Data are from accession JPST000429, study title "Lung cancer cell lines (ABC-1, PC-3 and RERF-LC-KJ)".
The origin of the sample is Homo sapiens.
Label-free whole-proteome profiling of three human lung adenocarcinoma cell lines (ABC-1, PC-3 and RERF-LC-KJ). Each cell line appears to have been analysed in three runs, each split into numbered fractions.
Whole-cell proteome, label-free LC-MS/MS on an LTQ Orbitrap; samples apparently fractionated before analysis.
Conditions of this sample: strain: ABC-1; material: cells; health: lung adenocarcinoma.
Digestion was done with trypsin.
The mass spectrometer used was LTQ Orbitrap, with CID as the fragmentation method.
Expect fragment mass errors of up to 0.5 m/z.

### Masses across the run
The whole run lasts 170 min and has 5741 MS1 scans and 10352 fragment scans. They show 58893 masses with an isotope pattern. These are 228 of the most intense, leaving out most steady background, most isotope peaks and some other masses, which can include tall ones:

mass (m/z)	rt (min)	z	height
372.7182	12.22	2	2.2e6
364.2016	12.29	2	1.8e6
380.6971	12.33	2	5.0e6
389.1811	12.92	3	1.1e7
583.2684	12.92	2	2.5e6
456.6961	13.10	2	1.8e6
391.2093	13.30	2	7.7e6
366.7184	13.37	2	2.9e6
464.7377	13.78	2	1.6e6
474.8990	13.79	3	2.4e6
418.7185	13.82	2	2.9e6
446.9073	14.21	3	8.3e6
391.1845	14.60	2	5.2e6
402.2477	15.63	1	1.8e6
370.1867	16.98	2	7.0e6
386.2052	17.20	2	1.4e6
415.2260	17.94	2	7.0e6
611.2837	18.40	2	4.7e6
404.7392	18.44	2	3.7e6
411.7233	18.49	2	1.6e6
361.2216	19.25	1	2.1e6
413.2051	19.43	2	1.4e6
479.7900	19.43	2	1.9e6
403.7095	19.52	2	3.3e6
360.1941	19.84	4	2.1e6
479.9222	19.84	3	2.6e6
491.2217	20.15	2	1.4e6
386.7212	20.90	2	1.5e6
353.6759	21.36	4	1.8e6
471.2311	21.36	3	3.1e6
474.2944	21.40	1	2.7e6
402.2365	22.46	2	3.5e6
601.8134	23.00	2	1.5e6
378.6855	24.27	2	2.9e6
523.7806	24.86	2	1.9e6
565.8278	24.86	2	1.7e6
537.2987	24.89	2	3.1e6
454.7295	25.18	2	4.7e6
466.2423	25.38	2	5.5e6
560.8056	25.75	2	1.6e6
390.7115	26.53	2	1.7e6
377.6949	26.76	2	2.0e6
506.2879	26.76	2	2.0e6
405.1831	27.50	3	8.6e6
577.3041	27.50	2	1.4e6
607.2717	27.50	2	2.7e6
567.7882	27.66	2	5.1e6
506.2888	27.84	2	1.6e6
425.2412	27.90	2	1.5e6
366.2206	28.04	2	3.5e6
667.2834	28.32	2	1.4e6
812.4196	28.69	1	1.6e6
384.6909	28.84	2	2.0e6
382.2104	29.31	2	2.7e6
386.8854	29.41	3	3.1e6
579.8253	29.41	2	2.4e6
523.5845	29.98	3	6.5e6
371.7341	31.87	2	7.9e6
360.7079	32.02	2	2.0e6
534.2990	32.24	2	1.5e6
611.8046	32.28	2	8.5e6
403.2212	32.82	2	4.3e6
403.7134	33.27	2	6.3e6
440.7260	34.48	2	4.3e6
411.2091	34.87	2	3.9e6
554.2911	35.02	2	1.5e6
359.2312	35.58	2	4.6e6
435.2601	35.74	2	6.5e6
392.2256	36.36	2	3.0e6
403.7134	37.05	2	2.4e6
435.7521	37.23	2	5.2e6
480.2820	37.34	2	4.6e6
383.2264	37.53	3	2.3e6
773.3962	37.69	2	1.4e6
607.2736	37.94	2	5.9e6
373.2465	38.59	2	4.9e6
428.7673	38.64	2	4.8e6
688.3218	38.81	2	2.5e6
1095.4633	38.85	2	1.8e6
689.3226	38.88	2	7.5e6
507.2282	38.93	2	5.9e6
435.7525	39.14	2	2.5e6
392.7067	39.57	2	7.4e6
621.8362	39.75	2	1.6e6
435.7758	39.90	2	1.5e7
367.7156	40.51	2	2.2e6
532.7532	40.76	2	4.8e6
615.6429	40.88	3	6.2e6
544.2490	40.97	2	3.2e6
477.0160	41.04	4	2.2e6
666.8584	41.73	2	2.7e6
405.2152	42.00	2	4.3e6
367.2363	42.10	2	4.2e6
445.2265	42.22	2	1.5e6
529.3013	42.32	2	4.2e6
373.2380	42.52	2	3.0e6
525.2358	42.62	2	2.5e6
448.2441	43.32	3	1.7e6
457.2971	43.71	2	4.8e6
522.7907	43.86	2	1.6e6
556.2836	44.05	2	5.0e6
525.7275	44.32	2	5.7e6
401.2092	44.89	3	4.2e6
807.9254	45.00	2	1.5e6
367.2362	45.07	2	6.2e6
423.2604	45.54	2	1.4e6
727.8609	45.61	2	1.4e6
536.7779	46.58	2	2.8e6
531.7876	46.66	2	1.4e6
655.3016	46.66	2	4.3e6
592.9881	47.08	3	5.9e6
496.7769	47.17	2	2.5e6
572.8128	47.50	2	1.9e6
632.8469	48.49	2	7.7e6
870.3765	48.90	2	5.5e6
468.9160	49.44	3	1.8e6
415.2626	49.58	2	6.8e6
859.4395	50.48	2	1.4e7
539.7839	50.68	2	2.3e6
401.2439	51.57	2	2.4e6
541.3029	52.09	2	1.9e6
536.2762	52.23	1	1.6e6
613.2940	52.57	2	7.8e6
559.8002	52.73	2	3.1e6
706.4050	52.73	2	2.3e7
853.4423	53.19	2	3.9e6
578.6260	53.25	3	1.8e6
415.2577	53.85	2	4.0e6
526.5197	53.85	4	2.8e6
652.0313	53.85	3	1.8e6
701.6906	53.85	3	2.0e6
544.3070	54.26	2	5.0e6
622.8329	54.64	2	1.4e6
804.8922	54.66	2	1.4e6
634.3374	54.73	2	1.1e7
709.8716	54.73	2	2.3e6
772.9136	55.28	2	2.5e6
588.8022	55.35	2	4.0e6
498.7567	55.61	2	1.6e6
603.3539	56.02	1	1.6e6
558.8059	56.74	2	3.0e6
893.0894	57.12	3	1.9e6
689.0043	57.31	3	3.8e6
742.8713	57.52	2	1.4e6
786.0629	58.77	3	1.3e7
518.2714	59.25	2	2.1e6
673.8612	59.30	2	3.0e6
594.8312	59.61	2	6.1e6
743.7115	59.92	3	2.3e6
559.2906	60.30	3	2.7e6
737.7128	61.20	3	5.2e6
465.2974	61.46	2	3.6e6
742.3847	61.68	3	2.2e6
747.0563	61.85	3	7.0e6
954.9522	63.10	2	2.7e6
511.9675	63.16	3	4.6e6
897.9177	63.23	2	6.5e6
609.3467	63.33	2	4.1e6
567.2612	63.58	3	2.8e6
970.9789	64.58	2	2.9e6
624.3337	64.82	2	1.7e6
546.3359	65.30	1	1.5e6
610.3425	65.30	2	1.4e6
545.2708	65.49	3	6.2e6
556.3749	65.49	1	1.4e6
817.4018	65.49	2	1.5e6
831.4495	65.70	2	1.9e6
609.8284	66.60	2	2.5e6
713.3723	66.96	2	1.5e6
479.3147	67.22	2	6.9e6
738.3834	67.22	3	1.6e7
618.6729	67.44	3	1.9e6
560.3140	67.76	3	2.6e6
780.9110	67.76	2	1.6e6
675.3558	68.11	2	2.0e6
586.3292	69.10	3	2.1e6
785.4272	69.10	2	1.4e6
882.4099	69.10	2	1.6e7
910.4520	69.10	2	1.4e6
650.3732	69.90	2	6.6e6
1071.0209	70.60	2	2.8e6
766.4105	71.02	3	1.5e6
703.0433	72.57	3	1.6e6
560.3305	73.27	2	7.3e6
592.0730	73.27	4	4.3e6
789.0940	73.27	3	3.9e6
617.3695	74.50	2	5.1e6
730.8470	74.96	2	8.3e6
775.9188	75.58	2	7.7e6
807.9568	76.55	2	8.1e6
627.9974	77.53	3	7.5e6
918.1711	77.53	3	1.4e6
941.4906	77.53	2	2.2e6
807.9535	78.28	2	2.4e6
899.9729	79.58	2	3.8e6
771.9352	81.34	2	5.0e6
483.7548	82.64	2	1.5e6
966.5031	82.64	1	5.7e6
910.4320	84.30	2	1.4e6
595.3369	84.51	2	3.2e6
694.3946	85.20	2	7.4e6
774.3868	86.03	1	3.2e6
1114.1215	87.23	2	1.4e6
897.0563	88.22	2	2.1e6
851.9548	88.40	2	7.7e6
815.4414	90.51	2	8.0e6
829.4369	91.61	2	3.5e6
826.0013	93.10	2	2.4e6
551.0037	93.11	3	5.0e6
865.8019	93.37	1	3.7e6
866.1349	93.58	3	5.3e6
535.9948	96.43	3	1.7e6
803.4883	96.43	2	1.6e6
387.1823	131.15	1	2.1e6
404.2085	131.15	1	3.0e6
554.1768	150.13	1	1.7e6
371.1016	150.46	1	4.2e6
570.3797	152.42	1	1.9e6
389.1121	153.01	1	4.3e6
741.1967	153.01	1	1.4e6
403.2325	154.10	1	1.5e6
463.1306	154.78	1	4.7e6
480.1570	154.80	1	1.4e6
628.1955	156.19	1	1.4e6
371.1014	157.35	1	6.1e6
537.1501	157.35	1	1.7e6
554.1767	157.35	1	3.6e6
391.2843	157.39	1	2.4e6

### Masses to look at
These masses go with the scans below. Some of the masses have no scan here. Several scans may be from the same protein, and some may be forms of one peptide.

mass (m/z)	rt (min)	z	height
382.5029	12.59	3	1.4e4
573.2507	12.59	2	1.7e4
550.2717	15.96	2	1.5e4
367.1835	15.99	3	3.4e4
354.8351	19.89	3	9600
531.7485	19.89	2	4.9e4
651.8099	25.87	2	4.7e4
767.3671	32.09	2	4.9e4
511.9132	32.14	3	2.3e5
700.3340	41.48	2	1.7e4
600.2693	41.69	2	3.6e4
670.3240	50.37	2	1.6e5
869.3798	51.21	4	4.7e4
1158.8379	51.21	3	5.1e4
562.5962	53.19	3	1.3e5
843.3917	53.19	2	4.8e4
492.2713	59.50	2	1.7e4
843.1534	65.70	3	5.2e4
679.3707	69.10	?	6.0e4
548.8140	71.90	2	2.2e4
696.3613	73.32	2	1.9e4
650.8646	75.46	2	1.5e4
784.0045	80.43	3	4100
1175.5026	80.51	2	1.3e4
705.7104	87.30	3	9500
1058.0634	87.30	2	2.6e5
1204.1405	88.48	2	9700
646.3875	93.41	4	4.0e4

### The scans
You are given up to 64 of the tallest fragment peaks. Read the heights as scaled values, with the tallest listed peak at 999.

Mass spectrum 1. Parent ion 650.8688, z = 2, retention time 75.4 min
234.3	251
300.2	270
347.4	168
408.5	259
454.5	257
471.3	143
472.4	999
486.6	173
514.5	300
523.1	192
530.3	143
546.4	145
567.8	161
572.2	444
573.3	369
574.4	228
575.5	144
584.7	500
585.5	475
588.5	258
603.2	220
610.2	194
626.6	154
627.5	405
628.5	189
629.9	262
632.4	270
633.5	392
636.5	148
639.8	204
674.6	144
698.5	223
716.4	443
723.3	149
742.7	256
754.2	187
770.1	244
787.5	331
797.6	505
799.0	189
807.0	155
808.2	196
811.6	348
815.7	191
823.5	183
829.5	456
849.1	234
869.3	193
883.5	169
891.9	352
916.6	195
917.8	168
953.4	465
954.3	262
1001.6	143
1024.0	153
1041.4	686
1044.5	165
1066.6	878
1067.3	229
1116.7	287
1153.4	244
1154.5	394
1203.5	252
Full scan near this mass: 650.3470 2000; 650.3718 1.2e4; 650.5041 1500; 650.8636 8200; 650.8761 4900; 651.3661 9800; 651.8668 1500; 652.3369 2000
Candidate: PSDGFVLIPDLK
Estimated confidence: near certain
Other contenders: none
Peaks accounted for:
b3 300.2
y4 472.4
b6 603.2
y6 698.5
b7 716.4
y7 797.6
b8 829.5
y9 1001.6
b10 1041.4
y10 1116.7
b11 1154.5
y11 1203.5

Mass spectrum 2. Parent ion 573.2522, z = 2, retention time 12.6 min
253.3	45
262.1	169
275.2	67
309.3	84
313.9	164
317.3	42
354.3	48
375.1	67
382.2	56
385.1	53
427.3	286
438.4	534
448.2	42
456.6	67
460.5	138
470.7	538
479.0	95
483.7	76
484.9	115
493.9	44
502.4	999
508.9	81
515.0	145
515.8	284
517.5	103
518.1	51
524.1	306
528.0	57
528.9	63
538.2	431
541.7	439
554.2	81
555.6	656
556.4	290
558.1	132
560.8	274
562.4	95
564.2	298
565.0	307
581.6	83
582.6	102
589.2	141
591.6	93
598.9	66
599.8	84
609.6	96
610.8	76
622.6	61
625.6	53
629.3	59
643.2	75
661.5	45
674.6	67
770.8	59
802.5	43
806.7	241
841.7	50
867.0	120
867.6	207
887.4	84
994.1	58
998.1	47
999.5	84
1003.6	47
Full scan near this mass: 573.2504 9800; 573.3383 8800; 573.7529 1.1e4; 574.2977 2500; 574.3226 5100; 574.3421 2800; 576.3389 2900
Candidate: AAHDNM[+15.9949]DIDK
Estimated confidence: very likely
Other contenders: none
Peaks accounted for:
y2 or b3-H2O 262.1
y3 375.1
y8++ 502.4
prec-H2O++ 564.2
b9 999.5

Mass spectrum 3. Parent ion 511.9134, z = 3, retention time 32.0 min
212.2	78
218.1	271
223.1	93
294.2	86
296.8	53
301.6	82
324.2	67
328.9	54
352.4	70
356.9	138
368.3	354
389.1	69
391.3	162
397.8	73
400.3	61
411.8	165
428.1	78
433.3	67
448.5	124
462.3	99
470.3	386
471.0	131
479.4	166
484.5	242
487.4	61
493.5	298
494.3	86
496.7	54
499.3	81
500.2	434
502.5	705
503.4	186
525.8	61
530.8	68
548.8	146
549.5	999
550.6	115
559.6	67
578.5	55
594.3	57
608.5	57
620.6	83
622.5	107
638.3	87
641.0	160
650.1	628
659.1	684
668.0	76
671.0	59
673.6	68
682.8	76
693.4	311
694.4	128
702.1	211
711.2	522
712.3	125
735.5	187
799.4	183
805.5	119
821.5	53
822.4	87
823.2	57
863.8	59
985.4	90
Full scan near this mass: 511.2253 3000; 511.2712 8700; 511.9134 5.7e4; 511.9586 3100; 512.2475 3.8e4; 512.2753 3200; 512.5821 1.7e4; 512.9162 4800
Candidate: LGAHQLDSYSEDAK
Estimated confidence: near certain
Other contenders: none
Peaks accounted for:
y2 218.1
y6++ 356.9
b7++ 368.3
y7-H2O++ 391.3
y7++ 400.3
b8++ 411.8
y4 462.3
b9-H2O++ 484.5
b9++ 493.5
y5 549.5
y5 iso1 550.6
y10++ 578.5
b12-H2O++ 650.1
b12++ 659.1
y13++ 711.2
b7 735.5
y7 799.4
b8 822.4
b8 iso1 823.2
b9 985.4

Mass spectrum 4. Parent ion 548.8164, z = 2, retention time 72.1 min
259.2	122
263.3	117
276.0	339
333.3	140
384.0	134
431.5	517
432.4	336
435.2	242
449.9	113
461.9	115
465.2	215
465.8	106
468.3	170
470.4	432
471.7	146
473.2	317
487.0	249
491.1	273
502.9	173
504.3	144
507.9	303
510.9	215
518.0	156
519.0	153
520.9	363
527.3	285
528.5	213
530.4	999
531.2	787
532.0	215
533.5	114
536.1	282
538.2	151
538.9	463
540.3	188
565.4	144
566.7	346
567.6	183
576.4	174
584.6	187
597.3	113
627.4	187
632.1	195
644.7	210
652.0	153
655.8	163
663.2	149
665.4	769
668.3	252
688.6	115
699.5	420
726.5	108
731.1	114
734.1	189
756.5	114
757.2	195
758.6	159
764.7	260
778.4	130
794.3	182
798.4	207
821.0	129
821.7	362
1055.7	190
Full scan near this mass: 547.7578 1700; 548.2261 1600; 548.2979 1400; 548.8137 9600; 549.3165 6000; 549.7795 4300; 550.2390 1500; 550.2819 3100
Candidate: FQGVSLPVHL
Estimated confidence: very likely
Other contenders: none
Peaks accounted for:
b2-NH3 259.2
b2 276.0
b3 333.3
y4 465.2
y6 665.4
y7 764.7
y8 821.7

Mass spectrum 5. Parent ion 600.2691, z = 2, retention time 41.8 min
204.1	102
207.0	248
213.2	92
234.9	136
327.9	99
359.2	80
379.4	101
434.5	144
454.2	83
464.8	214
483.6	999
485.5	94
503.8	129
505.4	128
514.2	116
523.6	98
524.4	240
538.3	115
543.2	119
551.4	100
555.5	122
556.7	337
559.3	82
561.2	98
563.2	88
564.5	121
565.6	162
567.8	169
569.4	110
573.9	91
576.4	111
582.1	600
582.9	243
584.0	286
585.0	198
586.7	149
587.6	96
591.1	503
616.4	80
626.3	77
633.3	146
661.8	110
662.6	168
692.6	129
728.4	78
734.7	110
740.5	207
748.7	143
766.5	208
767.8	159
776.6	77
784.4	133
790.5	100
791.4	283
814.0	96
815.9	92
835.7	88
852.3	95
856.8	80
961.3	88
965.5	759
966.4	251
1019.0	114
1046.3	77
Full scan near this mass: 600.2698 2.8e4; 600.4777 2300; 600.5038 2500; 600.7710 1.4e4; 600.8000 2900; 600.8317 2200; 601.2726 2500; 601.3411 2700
Candidate: SFC[+71.0371]EDLTEGK
Estimated confidence: very likely
Other contenders: none
Peaks accounted for:
y2 204.1
y4 434.5
y8++ 483.6
b4 538.3
y9++ 556.7
prec-H2O++ 591.1
y6 662.6
b6 766.5
y7 791.4
y8 965.5
y8 iso1 966.4

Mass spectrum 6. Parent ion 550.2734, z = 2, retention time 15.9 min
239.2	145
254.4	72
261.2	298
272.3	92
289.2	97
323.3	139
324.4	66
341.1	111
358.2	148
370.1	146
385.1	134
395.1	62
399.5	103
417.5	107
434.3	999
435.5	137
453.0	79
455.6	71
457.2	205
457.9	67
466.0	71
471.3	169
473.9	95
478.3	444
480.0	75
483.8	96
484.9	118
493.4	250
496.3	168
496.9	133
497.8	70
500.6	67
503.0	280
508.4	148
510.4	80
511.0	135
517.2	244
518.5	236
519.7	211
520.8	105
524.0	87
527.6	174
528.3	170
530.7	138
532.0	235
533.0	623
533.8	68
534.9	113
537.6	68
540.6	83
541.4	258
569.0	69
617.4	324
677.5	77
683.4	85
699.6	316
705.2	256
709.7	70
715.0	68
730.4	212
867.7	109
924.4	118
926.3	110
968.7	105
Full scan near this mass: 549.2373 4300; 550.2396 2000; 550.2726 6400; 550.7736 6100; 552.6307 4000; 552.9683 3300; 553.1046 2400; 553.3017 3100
Candidate: MTHLEAQNR
Estimated confidence: near certain
Other contenders: none
Peaks accounted for:
y2 289.2
b3 370.1
y7++ 434.3
y8++ 484.9
prec-H2O++ 541.4
y5 617.4
b6 683.4
y6 730.4
y8 968.7

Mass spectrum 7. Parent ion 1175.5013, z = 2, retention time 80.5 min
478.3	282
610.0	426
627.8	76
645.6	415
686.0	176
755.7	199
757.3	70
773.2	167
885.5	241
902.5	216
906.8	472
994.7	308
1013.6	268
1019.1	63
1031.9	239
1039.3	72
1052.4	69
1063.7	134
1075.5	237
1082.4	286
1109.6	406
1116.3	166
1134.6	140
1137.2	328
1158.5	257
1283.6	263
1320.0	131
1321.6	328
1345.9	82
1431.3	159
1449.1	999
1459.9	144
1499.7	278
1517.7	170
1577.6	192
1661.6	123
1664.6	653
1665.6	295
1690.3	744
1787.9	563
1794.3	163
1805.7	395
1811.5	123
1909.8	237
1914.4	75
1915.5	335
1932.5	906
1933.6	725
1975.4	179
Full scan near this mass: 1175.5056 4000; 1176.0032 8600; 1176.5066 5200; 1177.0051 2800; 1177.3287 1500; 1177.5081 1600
Candidate: DMEYFFGENWEEQVQC[+71.0371]PK
Estimated confidence: very likely
Other contenders: none
Peaks accounted for:
y5 645.6
b5 686.0
y6 773.2
y7-NH3 885.5
y7 902.5
y14++ 906.8
y8-H2O 1013.6
y16++ 1052.4
b9-NH3 1116.3
y12-H2O 1499.7
y12 1517.7
b12 1577.6
y13 1664.6
y13 iso1 1665.6

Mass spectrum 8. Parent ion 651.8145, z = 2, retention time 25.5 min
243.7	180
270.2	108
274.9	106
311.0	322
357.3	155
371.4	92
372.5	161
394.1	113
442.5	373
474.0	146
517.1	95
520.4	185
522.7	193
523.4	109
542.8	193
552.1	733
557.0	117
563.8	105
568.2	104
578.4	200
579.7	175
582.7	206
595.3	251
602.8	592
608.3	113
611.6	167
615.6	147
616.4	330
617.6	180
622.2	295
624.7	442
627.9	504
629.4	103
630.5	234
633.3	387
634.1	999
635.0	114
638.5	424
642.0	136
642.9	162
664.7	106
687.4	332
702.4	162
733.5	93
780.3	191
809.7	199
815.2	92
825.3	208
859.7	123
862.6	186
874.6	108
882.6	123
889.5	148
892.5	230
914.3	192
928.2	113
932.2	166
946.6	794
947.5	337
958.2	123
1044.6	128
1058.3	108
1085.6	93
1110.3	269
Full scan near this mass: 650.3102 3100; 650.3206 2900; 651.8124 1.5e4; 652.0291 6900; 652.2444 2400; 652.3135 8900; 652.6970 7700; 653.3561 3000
Candidate: EAGVGN[+0.9840]GTC[+71.0371]APVR
Estimated confidence: likely
Other contenders: none
Peaks accounted for:
b4 357.3
y3 371.4
y4 442.5
y9++ 474.0
y10++ 523.4
y11++ 552.1
y5 616.4
prec-H2O++ 642.9
b8 687.4
y8 889.5
y9 946.6
y9 iso1 947.5
y11-NH3 1085.6

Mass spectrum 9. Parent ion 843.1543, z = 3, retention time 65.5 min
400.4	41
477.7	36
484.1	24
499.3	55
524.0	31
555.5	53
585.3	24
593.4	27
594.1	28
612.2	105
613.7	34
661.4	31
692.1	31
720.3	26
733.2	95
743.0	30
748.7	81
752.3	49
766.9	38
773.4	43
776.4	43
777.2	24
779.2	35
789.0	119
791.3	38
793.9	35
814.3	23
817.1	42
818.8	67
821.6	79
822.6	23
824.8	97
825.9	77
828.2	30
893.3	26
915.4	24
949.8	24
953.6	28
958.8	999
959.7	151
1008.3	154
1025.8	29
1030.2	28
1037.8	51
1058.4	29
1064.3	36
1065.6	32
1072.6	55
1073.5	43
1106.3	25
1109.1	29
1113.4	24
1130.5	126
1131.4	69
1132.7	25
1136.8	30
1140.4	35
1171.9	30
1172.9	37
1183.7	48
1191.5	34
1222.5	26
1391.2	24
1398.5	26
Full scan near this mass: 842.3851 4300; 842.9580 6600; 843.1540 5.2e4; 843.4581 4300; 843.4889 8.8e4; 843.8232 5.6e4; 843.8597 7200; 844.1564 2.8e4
Candidate: IAAQEVPIEIKPVNPSPLSQLQR
Estimated confidence: very likely
Other contenders: none
Peaks accounted for:
b6 612.2
y14++ 789.0
y17++ 958.8
y18++ 1008.3
y19++ 1072.6
y20++ 1136.8

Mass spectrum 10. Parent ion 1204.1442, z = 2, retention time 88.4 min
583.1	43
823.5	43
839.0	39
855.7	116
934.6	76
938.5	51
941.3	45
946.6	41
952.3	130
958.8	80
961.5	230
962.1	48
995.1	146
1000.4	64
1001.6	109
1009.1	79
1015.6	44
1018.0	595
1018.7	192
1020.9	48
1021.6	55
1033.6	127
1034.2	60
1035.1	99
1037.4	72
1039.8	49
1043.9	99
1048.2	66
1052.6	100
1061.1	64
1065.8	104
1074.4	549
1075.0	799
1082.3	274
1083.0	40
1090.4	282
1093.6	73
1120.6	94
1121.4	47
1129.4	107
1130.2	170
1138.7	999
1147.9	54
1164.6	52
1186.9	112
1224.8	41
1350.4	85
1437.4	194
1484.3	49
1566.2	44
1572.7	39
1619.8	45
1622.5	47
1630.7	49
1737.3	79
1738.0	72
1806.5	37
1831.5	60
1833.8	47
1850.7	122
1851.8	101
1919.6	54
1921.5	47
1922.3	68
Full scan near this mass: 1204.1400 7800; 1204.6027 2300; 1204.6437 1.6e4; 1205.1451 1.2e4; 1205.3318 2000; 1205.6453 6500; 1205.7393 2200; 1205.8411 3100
Candidate: DIIPHPSYLQEGSQGDIALLQL
Estimated confidence: near certain
Other contenders: none
Peaks accounted for:
y9-H2O 952.3
b18++ 961.5
b19++ 1018.0
y19++ 1033.6
b20++ 1075.0
y20++ 1090.4
b21++ 1138.7
b10 1164.6
b12 1350.4
b13 1437.4
b15 1622.5
y15-NH3 1630.7
y17 1831.5
b17-NH3 1833.8
b17 1850.7
b17 iso1 1851.8
b18 1921.5
b18 iso1 1922.3

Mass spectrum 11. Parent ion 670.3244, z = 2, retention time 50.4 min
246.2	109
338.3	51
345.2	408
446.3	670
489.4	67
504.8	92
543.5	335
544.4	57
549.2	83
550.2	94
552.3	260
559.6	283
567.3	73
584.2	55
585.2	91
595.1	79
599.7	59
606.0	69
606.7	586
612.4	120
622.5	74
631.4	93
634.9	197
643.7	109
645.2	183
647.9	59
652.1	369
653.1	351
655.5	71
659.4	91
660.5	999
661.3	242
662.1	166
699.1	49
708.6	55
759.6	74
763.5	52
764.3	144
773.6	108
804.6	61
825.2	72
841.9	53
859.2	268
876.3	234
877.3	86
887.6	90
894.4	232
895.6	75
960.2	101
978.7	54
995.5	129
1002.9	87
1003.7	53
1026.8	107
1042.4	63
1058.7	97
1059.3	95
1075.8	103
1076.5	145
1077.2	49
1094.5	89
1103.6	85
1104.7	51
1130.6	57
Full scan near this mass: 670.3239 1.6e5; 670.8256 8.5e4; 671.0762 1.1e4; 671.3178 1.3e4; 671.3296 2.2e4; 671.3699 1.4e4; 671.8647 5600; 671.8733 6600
Candidate: unassigned

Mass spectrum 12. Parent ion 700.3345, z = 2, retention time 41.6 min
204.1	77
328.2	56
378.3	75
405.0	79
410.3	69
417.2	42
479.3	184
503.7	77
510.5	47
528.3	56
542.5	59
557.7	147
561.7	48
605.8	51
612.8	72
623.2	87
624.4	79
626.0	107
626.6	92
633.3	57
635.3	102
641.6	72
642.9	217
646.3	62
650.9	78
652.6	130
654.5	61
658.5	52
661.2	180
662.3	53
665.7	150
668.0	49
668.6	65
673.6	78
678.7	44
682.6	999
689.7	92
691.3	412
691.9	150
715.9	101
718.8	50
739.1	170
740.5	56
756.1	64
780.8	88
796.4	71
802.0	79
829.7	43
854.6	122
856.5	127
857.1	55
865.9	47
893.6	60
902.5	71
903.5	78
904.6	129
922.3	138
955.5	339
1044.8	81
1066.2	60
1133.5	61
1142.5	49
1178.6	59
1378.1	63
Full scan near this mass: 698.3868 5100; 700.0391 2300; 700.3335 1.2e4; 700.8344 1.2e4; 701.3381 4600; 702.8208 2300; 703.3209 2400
Candidate: TGGTQTDLFTC[+71.0371]GK
Estimated confidence: very likely
Other contenders: none
Peaks accounted for:
y2 204.1
y3 378.3
a5 417.2
y4 479.3
b6-H2O 528.3
y9++ 542.5
y5 626.6
b7 661.2
b7 iso1 662.3
prec-H2O++ 691.3
y7 854.6
b9-H2O 903.5
b9-NH3 904.6
y8 955.5
b11-H2O 1178.6

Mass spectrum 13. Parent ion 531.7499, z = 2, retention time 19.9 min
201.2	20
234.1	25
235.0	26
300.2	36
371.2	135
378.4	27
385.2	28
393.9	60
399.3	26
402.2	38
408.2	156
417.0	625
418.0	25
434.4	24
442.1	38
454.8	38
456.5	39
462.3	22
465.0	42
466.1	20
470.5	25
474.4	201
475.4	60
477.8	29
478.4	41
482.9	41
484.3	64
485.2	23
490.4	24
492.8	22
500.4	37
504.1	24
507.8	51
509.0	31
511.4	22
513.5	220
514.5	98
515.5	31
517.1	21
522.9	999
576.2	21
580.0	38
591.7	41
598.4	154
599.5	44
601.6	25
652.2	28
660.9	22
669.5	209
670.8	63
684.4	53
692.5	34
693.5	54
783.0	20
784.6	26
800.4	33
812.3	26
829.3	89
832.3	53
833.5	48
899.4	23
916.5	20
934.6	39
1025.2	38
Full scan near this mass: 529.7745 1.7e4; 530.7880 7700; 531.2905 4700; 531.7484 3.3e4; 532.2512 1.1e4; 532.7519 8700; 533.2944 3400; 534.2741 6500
Candidate: DDYANLHSK
Estimated confidence: near certain
Other contenders: none
Peaks accounted for:
y2 234.1
y3 371.2
y7-H2O++ or y7-NH3++ 408.2
y7++ 417.0
y8++ 474.4
y4 484.3
y4 iso1 485.2
prec-H2O++ 522.9
y5 598.4
y5 iso1 599.5
y6 669.5
b7-NH3 812.3
b7 829.3
y7 832.3
b8-NH3 899.4
b8 916.5

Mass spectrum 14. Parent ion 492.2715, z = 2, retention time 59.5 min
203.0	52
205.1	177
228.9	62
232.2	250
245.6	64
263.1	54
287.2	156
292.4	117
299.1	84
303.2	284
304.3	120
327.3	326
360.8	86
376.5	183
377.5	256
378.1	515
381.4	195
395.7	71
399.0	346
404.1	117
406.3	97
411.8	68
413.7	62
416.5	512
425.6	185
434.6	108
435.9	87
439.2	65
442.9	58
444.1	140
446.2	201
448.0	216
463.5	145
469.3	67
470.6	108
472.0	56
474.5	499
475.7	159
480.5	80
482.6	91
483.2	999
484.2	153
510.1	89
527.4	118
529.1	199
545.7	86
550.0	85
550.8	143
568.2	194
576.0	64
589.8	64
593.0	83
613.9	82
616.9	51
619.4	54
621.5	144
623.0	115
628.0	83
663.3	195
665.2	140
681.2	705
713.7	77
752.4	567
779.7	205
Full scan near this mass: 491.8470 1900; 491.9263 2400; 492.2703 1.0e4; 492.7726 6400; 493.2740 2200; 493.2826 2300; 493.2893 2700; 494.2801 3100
Candidate: GFSYLLAGR
Estimated confidence: near certain
Other contenders: none
Peaks accounted for:
b2 205.1
y2 232.2
y3 303.2
y4 416.5
prec-H2O++ 483.2
b5 568.2
b6-H2O 663.3
b6 681.2
b7 752.4

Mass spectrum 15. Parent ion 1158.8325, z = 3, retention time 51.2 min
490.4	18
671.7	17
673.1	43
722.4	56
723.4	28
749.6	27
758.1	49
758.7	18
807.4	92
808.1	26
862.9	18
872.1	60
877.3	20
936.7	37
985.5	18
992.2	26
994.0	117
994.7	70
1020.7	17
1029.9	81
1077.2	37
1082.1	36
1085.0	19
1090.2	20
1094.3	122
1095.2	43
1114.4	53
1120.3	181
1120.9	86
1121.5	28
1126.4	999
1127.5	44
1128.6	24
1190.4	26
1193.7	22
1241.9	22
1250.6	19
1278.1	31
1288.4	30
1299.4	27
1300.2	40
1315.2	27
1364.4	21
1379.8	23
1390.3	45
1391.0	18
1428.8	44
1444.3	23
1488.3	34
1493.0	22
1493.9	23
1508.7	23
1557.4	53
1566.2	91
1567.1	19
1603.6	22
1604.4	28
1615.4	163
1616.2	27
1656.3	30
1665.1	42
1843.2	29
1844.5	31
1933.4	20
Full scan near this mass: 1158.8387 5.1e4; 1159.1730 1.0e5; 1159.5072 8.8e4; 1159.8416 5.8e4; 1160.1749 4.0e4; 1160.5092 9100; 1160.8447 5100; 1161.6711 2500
Candidate: C[+71.0371]GSGPVHISGQHLVAVEEDAES[+79.9663]EDEEEEDVK
Estimated confidence: very likely
Other contenders: none
Peaks accounted for:
b14++ 722.4
b15++ 758.1
b16++ 807.4
b17++ 872.1
y7 877.3
b18++ 936.7
y8 992.2
b19++ 994.0
b20++ 1029.9
b21++ 1094.3
prec-H3PO4+++ 1126.4
y10-H3PO4 1190.4
b24-H3PO4++ 1250.6
y23-H3PO4++ 1278.1
y10 1288.4
b24++ 1299.4
b25-H3PO4++ 1315.2
b25++ 1364.4
b26-H3PO4++ 1379.8
b26++ 1428.8
b27-H3PO4++ 1444.3
b28-H3PO4++ 1508.7
b29-H3PO4++ 1566.2
y13 1603.6
b29++ 1615.4

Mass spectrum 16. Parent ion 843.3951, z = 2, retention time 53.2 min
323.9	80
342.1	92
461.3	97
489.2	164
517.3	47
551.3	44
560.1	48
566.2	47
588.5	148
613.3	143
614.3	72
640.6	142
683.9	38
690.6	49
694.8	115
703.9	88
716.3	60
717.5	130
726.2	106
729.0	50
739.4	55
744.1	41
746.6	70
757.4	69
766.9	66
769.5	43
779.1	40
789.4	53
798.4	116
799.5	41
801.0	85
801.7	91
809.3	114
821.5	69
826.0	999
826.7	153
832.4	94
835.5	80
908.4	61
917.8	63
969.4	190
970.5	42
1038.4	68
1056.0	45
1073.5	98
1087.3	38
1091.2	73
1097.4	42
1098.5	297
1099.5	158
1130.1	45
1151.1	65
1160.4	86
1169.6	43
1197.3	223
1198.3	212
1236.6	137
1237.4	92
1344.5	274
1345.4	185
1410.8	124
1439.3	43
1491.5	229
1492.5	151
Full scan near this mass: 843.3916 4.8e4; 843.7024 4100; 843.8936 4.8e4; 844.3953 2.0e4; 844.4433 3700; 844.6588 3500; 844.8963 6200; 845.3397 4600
Candidate: GHFFVEDQIYC[+71.0371]EK
Estimated confidence: very likely
Other contenders: none
Peaks accounted for:
b3 342.1
a4 461.3
b4 489.2
b5 588.5
y4 613.3
y4 iso1 614.3
b6 717.5
y5 726.2
y11++ 746.6
b7 832.4
y7 969.4
y7 iso1 970.5
b9 1073.5
y8 1098.5
y8 iso1 1099.5
y9 1197.3
y9 iso1 1198.3
b10 1236.6
y10 1344.5
y10 iso1 1345.4
b11 1410.8
y11 1491.5
y11 iso1 1492.5

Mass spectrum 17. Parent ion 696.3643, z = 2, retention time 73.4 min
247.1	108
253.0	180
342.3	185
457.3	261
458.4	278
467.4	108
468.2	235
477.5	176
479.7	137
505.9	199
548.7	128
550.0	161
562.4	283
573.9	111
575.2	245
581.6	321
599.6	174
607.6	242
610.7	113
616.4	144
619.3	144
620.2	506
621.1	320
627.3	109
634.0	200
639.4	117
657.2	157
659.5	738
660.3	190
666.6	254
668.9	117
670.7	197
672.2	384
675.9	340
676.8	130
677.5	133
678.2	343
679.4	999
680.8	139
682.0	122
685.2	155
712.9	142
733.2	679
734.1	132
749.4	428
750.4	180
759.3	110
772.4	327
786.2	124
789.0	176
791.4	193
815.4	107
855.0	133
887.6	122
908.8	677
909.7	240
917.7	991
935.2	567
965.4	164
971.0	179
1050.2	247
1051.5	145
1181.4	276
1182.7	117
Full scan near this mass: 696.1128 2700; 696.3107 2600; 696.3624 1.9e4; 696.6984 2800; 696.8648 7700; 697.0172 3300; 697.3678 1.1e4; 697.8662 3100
Candidate: PLMDYLPTWQK
Estimated confidence: near certain
Other contenders: none
Peaks accounted for:
b3 342.3
b4 457.3
y7++ 468.2
y4 562.4
b5 620.2
y5 659.5
b6 733.2
b6 iso1 734.1
y6 772.4
y7 935.2
y9 1181.4

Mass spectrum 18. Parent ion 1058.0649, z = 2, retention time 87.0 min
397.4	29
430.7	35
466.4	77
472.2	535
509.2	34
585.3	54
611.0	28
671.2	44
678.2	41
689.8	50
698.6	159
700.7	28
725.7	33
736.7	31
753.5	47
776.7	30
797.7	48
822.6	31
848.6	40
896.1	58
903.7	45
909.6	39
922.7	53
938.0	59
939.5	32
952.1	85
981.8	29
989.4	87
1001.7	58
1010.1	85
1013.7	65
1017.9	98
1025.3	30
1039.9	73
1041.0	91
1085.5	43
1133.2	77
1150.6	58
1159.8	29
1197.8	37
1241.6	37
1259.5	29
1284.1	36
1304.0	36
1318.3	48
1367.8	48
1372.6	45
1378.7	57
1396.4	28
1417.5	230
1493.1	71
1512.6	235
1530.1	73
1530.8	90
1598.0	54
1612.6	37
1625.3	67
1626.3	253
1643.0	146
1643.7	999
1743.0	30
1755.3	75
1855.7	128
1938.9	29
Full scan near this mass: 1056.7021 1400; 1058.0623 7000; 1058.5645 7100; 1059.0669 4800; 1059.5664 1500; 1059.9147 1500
Against scan 1, this peptide measures about 814.39 Da heavier. Shared peaks include scan 1's y4 and y6. Shifted by that mass: scan 1's b6 to 1417.5 (b13 here), b7 to 1530.8 (b14 here), b8 to 1643.7 (b15 here), b10 to 1855.7 (b17 here).
Candidate: IVFENPDPSDGFVLIPDLK
Estimated confidence: near certain
Other contenders: none
Peaks accounted for:
y4 472.2
y6 698.6
y17++ 952.1
b13 1417.5
b14-H2O or y14 1512.6
b14 1530.8
b15 1643.7
b17 1855.7

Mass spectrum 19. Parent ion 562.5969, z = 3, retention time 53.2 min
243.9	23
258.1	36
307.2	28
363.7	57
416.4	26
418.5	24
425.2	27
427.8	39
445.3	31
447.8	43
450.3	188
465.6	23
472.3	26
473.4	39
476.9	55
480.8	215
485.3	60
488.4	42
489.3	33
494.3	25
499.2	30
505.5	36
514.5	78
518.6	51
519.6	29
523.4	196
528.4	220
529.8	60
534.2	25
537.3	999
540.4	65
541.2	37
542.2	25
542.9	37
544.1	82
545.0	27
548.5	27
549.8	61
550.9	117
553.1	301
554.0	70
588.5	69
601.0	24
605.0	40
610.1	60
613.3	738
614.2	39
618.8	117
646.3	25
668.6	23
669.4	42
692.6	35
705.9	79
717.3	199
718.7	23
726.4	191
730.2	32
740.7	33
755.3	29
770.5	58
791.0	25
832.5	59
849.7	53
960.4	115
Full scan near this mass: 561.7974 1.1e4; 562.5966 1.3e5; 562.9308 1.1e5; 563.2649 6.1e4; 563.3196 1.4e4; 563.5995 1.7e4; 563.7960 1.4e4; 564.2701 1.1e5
Same neutral mass as scan 16, at another charge and at about the same time. Recurring here: that scan's b6, b7, y4 and y5.
Candidate: GHFFVEDQIYC[+71.0371]EK
Estimated confidence: very likely
Other contenders: none
Peaks accounted for:
y6++ 427.8
y3 450.3
b8++ 480.8
y7++ 485.3
b9-H2O++ 528.4
b9++ 537.3
y12+++ 544.1
y8++ 549.8
y4 613.3
y4 iso1 614.2
b10++ 618.8
b6 717.3
y5 726.4
b7 832.5
b8 960.4

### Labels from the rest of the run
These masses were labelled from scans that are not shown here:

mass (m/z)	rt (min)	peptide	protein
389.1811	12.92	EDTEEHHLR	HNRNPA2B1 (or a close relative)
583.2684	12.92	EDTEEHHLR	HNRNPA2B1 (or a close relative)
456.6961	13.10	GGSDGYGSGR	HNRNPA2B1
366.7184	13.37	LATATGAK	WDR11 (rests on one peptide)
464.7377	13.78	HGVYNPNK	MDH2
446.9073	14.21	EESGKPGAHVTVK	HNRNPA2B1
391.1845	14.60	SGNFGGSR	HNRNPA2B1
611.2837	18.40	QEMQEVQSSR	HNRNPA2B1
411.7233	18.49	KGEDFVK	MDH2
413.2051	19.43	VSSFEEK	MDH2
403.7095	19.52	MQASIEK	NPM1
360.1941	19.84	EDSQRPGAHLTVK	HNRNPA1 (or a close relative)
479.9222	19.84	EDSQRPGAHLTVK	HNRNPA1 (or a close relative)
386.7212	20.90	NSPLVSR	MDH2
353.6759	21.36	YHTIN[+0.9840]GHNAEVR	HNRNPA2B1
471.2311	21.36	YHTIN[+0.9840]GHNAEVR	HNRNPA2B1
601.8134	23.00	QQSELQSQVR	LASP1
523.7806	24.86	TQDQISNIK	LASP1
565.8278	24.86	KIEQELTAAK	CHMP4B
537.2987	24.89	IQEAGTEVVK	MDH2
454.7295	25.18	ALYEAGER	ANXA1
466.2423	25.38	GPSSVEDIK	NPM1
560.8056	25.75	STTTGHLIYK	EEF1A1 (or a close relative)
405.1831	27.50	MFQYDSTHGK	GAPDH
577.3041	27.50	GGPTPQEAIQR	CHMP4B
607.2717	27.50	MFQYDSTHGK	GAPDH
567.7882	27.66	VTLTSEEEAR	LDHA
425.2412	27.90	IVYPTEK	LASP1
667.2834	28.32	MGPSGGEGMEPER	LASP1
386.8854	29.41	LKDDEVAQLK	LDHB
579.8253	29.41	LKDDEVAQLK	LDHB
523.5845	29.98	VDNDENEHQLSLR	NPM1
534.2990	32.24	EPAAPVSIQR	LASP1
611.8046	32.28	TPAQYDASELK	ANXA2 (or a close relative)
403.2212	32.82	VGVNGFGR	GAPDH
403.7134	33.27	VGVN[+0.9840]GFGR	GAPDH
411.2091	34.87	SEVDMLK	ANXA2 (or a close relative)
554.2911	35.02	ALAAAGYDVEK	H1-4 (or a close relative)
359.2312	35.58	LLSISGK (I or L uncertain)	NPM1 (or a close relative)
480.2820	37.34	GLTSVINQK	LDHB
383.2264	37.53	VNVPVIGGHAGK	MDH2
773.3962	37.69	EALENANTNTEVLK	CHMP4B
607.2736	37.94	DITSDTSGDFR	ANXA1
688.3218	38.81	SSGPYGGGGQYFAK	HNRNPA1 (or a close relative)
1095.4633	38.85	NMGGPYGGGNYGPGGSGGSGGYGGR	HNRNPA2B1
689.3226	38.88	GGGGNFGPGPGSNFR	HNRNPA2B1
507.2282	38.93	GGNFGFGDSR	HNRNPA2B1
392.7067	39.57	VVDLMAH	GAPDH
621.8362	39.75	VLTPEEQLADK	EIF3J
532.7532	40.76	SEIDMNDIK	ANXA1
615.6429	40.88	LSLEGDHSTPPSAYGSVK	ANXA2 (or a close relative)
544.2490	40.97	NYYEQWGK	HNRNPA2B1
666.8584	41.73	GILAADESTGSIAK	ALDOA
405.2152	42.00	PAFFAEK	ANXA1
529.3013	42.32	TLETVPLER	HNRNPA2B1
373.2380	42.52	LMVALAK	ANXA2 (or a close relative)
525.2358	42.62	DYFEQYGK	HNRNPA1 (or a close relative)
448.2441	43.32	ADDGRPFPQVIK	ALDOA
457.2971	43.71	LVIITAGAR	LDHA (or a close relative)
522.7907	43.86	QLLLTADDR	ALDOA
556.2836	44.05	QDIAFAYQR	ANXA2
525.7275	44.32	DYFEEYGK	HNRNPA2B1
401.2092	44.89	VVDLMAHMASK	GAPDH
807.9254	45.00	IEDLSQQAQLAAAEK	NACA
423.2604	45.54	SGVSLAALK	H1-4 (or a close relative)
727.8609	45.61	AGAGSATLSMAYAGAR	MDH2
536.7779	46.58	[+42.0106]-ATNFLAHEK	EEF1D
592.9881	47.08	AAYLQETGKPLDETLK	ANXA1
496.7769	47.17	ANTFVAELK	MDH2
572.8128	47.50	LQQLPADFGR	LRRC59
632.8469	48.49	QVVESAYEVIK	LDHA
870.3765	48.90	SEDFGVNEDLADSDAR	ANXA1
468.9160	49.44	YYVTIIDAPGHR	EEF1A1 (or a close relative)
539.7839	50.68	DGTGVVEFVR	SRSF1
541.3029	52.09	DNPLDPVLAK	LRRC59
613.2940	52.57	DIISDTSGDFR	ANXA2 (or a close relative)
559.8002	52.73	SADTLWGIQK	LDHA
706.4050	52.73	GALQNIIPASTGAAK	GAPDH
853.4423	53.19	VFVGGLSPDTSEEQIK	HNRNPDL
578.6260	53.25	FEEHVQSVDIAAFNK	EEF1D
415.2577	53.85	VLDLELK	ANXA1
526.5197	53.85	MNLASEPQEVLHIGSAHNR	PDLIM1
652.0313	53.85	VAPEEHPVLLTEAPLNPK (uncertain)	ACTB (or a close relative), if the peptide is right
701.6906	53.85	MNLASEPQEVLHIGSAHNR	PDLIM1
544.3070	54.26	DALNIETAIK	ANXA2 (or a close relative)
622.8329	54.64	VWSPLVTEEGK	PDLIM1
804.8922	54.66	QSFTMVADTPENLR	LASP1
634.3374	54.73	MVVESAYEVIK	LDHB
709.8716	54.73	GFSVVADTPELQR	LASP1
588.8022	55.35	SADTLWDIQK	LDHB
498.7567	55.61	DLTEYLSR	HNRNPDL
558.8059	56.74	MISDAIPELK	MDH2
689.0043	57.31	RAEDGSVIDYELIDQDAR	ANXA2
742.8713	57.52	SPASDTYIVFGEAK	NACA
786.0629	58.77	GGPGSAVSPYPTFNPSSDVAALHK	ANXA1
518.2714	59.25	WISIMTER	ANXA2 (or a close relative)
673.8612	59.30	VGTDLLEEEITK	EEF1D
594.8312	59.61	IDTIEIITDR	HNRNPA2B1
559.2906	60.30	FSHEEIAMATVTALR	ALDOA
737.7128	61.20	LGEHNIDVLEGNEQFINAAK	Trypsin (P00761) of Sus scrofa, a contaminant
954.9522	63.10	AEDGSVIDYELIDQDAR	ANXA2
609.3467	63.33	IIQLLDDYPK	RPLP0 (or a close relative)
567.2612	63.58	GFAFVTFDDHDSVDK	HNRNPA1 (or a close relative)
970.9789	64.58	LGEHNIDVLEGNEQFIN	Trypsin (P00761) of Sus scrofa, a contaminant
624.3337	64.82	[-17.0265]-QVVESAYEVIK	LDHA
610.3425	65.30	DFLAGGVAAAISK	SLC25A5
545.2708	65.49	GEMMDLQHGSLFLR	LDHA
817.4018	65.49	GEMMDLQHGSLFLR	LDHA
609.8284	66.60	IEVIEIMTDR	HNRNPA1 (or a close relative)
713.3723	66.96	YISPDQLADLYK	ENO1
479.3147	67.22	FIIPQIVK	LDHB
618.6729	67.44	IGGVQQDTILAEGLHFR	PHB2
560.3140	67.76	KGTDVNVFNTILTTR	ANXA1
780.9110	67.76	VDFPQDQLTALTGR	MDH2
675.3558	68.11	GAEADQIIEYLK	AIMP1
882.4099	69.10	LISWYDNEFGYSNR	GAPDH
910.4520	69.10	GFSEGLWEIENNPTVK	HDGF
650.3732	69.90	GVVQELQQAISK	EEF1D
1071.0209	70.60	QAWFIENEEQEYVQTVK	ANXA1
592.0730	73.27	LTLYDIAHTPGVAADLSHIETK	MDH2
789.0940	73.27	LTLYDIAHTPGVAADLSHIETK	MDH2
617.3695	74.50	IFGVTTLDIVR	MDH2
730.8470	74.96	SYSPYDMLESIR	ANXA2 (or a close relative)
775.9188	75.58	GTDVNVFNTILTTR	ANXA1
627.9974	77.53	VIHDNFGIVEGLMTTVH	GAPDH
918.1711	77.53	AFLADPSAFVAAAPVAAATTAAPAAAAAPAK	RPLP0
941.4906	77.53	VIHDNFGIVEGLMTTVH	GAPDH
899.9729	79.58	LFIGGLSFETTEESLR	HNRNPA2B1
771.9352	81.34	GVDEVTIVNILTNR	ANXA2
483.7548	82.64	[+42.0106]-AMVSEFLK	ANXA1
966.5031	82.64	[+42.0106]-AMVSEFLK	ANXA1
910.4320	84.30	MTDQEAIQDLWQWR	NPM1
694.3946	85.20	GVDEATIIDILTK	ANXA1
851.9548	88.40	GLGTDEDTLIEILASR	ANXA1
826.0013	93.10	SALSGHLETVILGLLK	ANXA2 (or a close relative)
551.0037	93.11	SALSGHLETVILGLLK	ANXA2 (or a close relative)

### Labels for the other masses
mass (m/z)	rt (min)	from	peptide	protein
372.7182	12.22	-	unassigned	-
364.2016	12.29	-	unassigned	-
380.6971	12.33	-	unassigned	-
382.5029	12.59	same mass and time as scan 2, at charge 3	AAHDNM[+15.9949]DIDK	CHMP4B (or a close relative)
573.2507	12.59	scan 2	AAHDNM[+15.9949]DIDK	CHMP4B (or a close relative)
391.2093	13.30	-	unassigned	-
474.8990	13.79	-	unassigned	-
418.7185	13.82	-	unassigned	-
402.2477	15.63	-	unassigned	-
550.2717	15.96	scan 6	MTHLEAQNR	PDLIM1 (or a close relative)
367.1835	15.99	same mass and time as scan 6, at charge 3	MTHLEAQNR	PDLIM1 (or a close relative)
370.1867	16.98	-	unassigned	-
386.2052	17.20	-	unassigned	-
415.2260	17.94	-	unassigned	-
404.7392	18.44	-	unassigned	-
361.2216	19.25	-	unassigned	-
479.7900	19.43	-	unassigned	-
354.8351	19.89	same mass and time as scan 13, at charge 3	DDYANLHSK	GGPS1
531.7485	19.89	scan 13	DDYANLHSK	GGPS1
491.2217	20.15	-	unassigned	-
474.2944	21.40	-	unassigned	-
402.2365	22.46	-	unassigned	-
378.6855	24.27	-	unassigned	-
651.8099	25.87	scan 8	EAGVGN[+0.9840]GTC[+71.0371]APVR (uncertain)	DCPS, if the peptide is right
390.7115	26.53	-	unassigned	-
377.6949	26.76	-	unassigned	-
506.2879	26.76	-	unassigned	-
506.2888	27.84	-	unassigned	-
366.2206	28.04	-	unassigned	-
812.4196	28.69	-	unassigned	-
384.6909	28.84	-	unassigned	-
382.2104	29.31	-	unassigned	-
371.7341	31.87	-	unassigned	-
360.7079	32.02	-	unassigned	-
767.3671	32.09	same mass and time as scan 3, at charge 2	LGAHQLDSYSEDAK	PRSS8
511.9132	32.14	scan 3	LGAHQLDSYSEDAK	PRSS8
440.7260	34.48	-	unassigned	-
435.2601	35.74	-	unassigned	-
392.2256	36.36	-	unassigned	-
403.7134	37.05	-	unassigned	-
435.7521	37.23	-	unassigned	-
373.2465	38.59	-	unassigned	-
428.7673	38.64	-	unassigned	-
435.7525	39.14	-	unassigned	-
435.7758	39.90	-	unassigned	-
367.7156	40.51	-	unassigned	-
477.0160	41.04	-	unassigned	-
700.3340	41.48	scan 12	TGGTQTDLFTC[+71.0371]GK	TCEA1 (or a close relative)
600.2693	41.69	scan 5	SFC[+71.0371]EDLTEGK	GGPS1
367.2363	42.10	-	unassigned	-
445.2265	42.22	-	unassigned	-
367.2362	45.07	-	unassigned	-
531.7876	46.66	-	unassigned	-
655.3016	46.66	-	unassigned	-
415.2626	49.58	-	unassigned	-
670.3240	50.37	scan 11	unassigned	-
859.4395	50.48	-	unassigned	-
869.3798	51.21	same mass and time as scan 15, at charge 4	C[+71.0371]GSGPVHISGQHLVAVEEDAES[+79.9663]EDEEEEDVK	NPM1
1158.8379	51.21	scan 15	C[+71.0371]GSGPVHISGQHLVAVEEDAES[+79.9663]EDEEEEDVK	NPM1
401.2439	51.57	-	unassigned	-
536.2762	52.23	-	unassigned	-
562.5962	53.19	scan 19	GHFFVEDQIYC[+71.0371]EK	PDLIM1
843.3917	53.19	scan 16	GHFFVEDQIYC[+71.0371]EK	PDLIM1
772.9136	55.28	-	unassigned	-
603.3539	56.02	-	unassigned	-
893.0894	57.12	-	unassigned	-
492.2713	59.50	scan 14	GFSYLLAGR	PEX16
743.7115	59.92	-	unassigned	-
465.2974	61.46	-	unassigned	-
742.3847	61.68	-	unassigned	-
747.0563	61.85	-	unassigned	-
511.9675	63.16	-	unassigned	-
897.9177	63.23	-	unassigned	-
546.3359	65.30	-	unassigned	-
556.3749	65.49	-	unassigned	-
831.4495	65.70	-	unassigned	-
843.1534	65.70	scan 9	IAAQEVPIEIKPVNPSPLSQLQR	-
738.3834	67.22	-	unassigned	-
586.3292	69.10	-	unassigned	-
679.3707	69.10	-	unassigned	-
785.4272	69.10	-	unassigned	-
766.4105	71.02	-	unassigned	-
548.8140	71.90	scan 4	FQGVSLPVHL	MRPL39
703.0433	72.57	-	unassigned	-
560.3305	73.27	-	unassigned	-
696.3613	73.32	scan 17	PLMDYLPTWQK	PEX16
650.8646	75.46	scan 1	PSDGFVLIPDLK	DCPS
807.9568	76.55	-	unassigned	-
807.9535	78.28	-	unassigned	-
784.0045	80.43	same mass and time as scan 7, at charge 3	DMEYFFGENWEEQVQC[+71.0371]PK	HMOX2
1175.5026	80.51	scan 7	DMEYFFGENWEEQVQC[+71.0371]PK	HMOX2
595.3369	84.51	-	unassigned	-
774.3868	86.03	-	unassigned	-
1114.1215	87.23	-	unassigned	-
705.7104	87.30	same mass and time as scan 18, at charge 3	IVFENPDPSDGFVLIPDLK	DCPS
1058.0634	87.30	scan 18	IVFENPDPSDGFVLIPDLK	DCPS
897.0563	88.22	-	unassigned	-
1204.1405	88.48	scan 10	DIIPHPSYLQEGSQGDIALLQL	PRSS8
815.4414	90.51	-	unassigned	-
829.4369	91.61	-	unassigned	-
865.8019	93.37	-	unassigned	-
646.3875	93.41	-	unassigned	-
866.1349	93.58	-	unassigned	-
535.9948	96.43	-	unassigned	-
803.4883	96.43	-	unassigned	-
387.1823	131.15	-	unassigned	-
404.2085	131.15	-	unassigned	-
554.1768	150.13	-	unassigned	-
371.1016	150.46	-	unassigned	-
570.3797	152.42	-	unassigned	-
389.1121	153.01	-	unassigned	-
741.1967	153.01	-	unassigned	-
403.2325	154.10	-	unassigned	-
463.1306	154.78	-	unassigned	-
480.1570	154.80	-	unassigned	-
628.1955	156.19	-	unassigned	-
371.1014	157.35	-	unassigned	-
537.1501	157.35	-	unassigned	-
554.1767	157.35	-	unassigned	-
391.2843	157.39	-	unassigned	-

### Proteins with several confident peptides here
- Scans 1 and 18: 2 peptides of m7GpppX diphosphatase (DCPS, Q96C86). These scans cover residues 189-207 of its 337 residues. Scan 8 may belong here too.
- Scans 3 and 10: 2 peptides of Prostasin (PRSS8, Q16651). These scans cover residues 100-113 and 119-140 of its 343 residues.
- Scans 5 and 13: 2 peptides of Geranylgeranyl pyrophosphate synthase (GGPS1, O95749). These scans cover residues 188-196 and 203-212 of its 300 residues.
- Scans 6, 16 and 19: 2 peptides of PDZ and LIM domain protein 1 (PDLIM1, O00151). These scans cover residues 61-69 and 297-309 of its 329 residues. 1 of the peptides could also come from a close relative.
- Scans 14 and 17: 2 peptides of Peroxisomal membrane protein PEX16 (PEX16, Q9Y5Y5). These scans cover residues 31-39 and 319-329 of its 336 residues.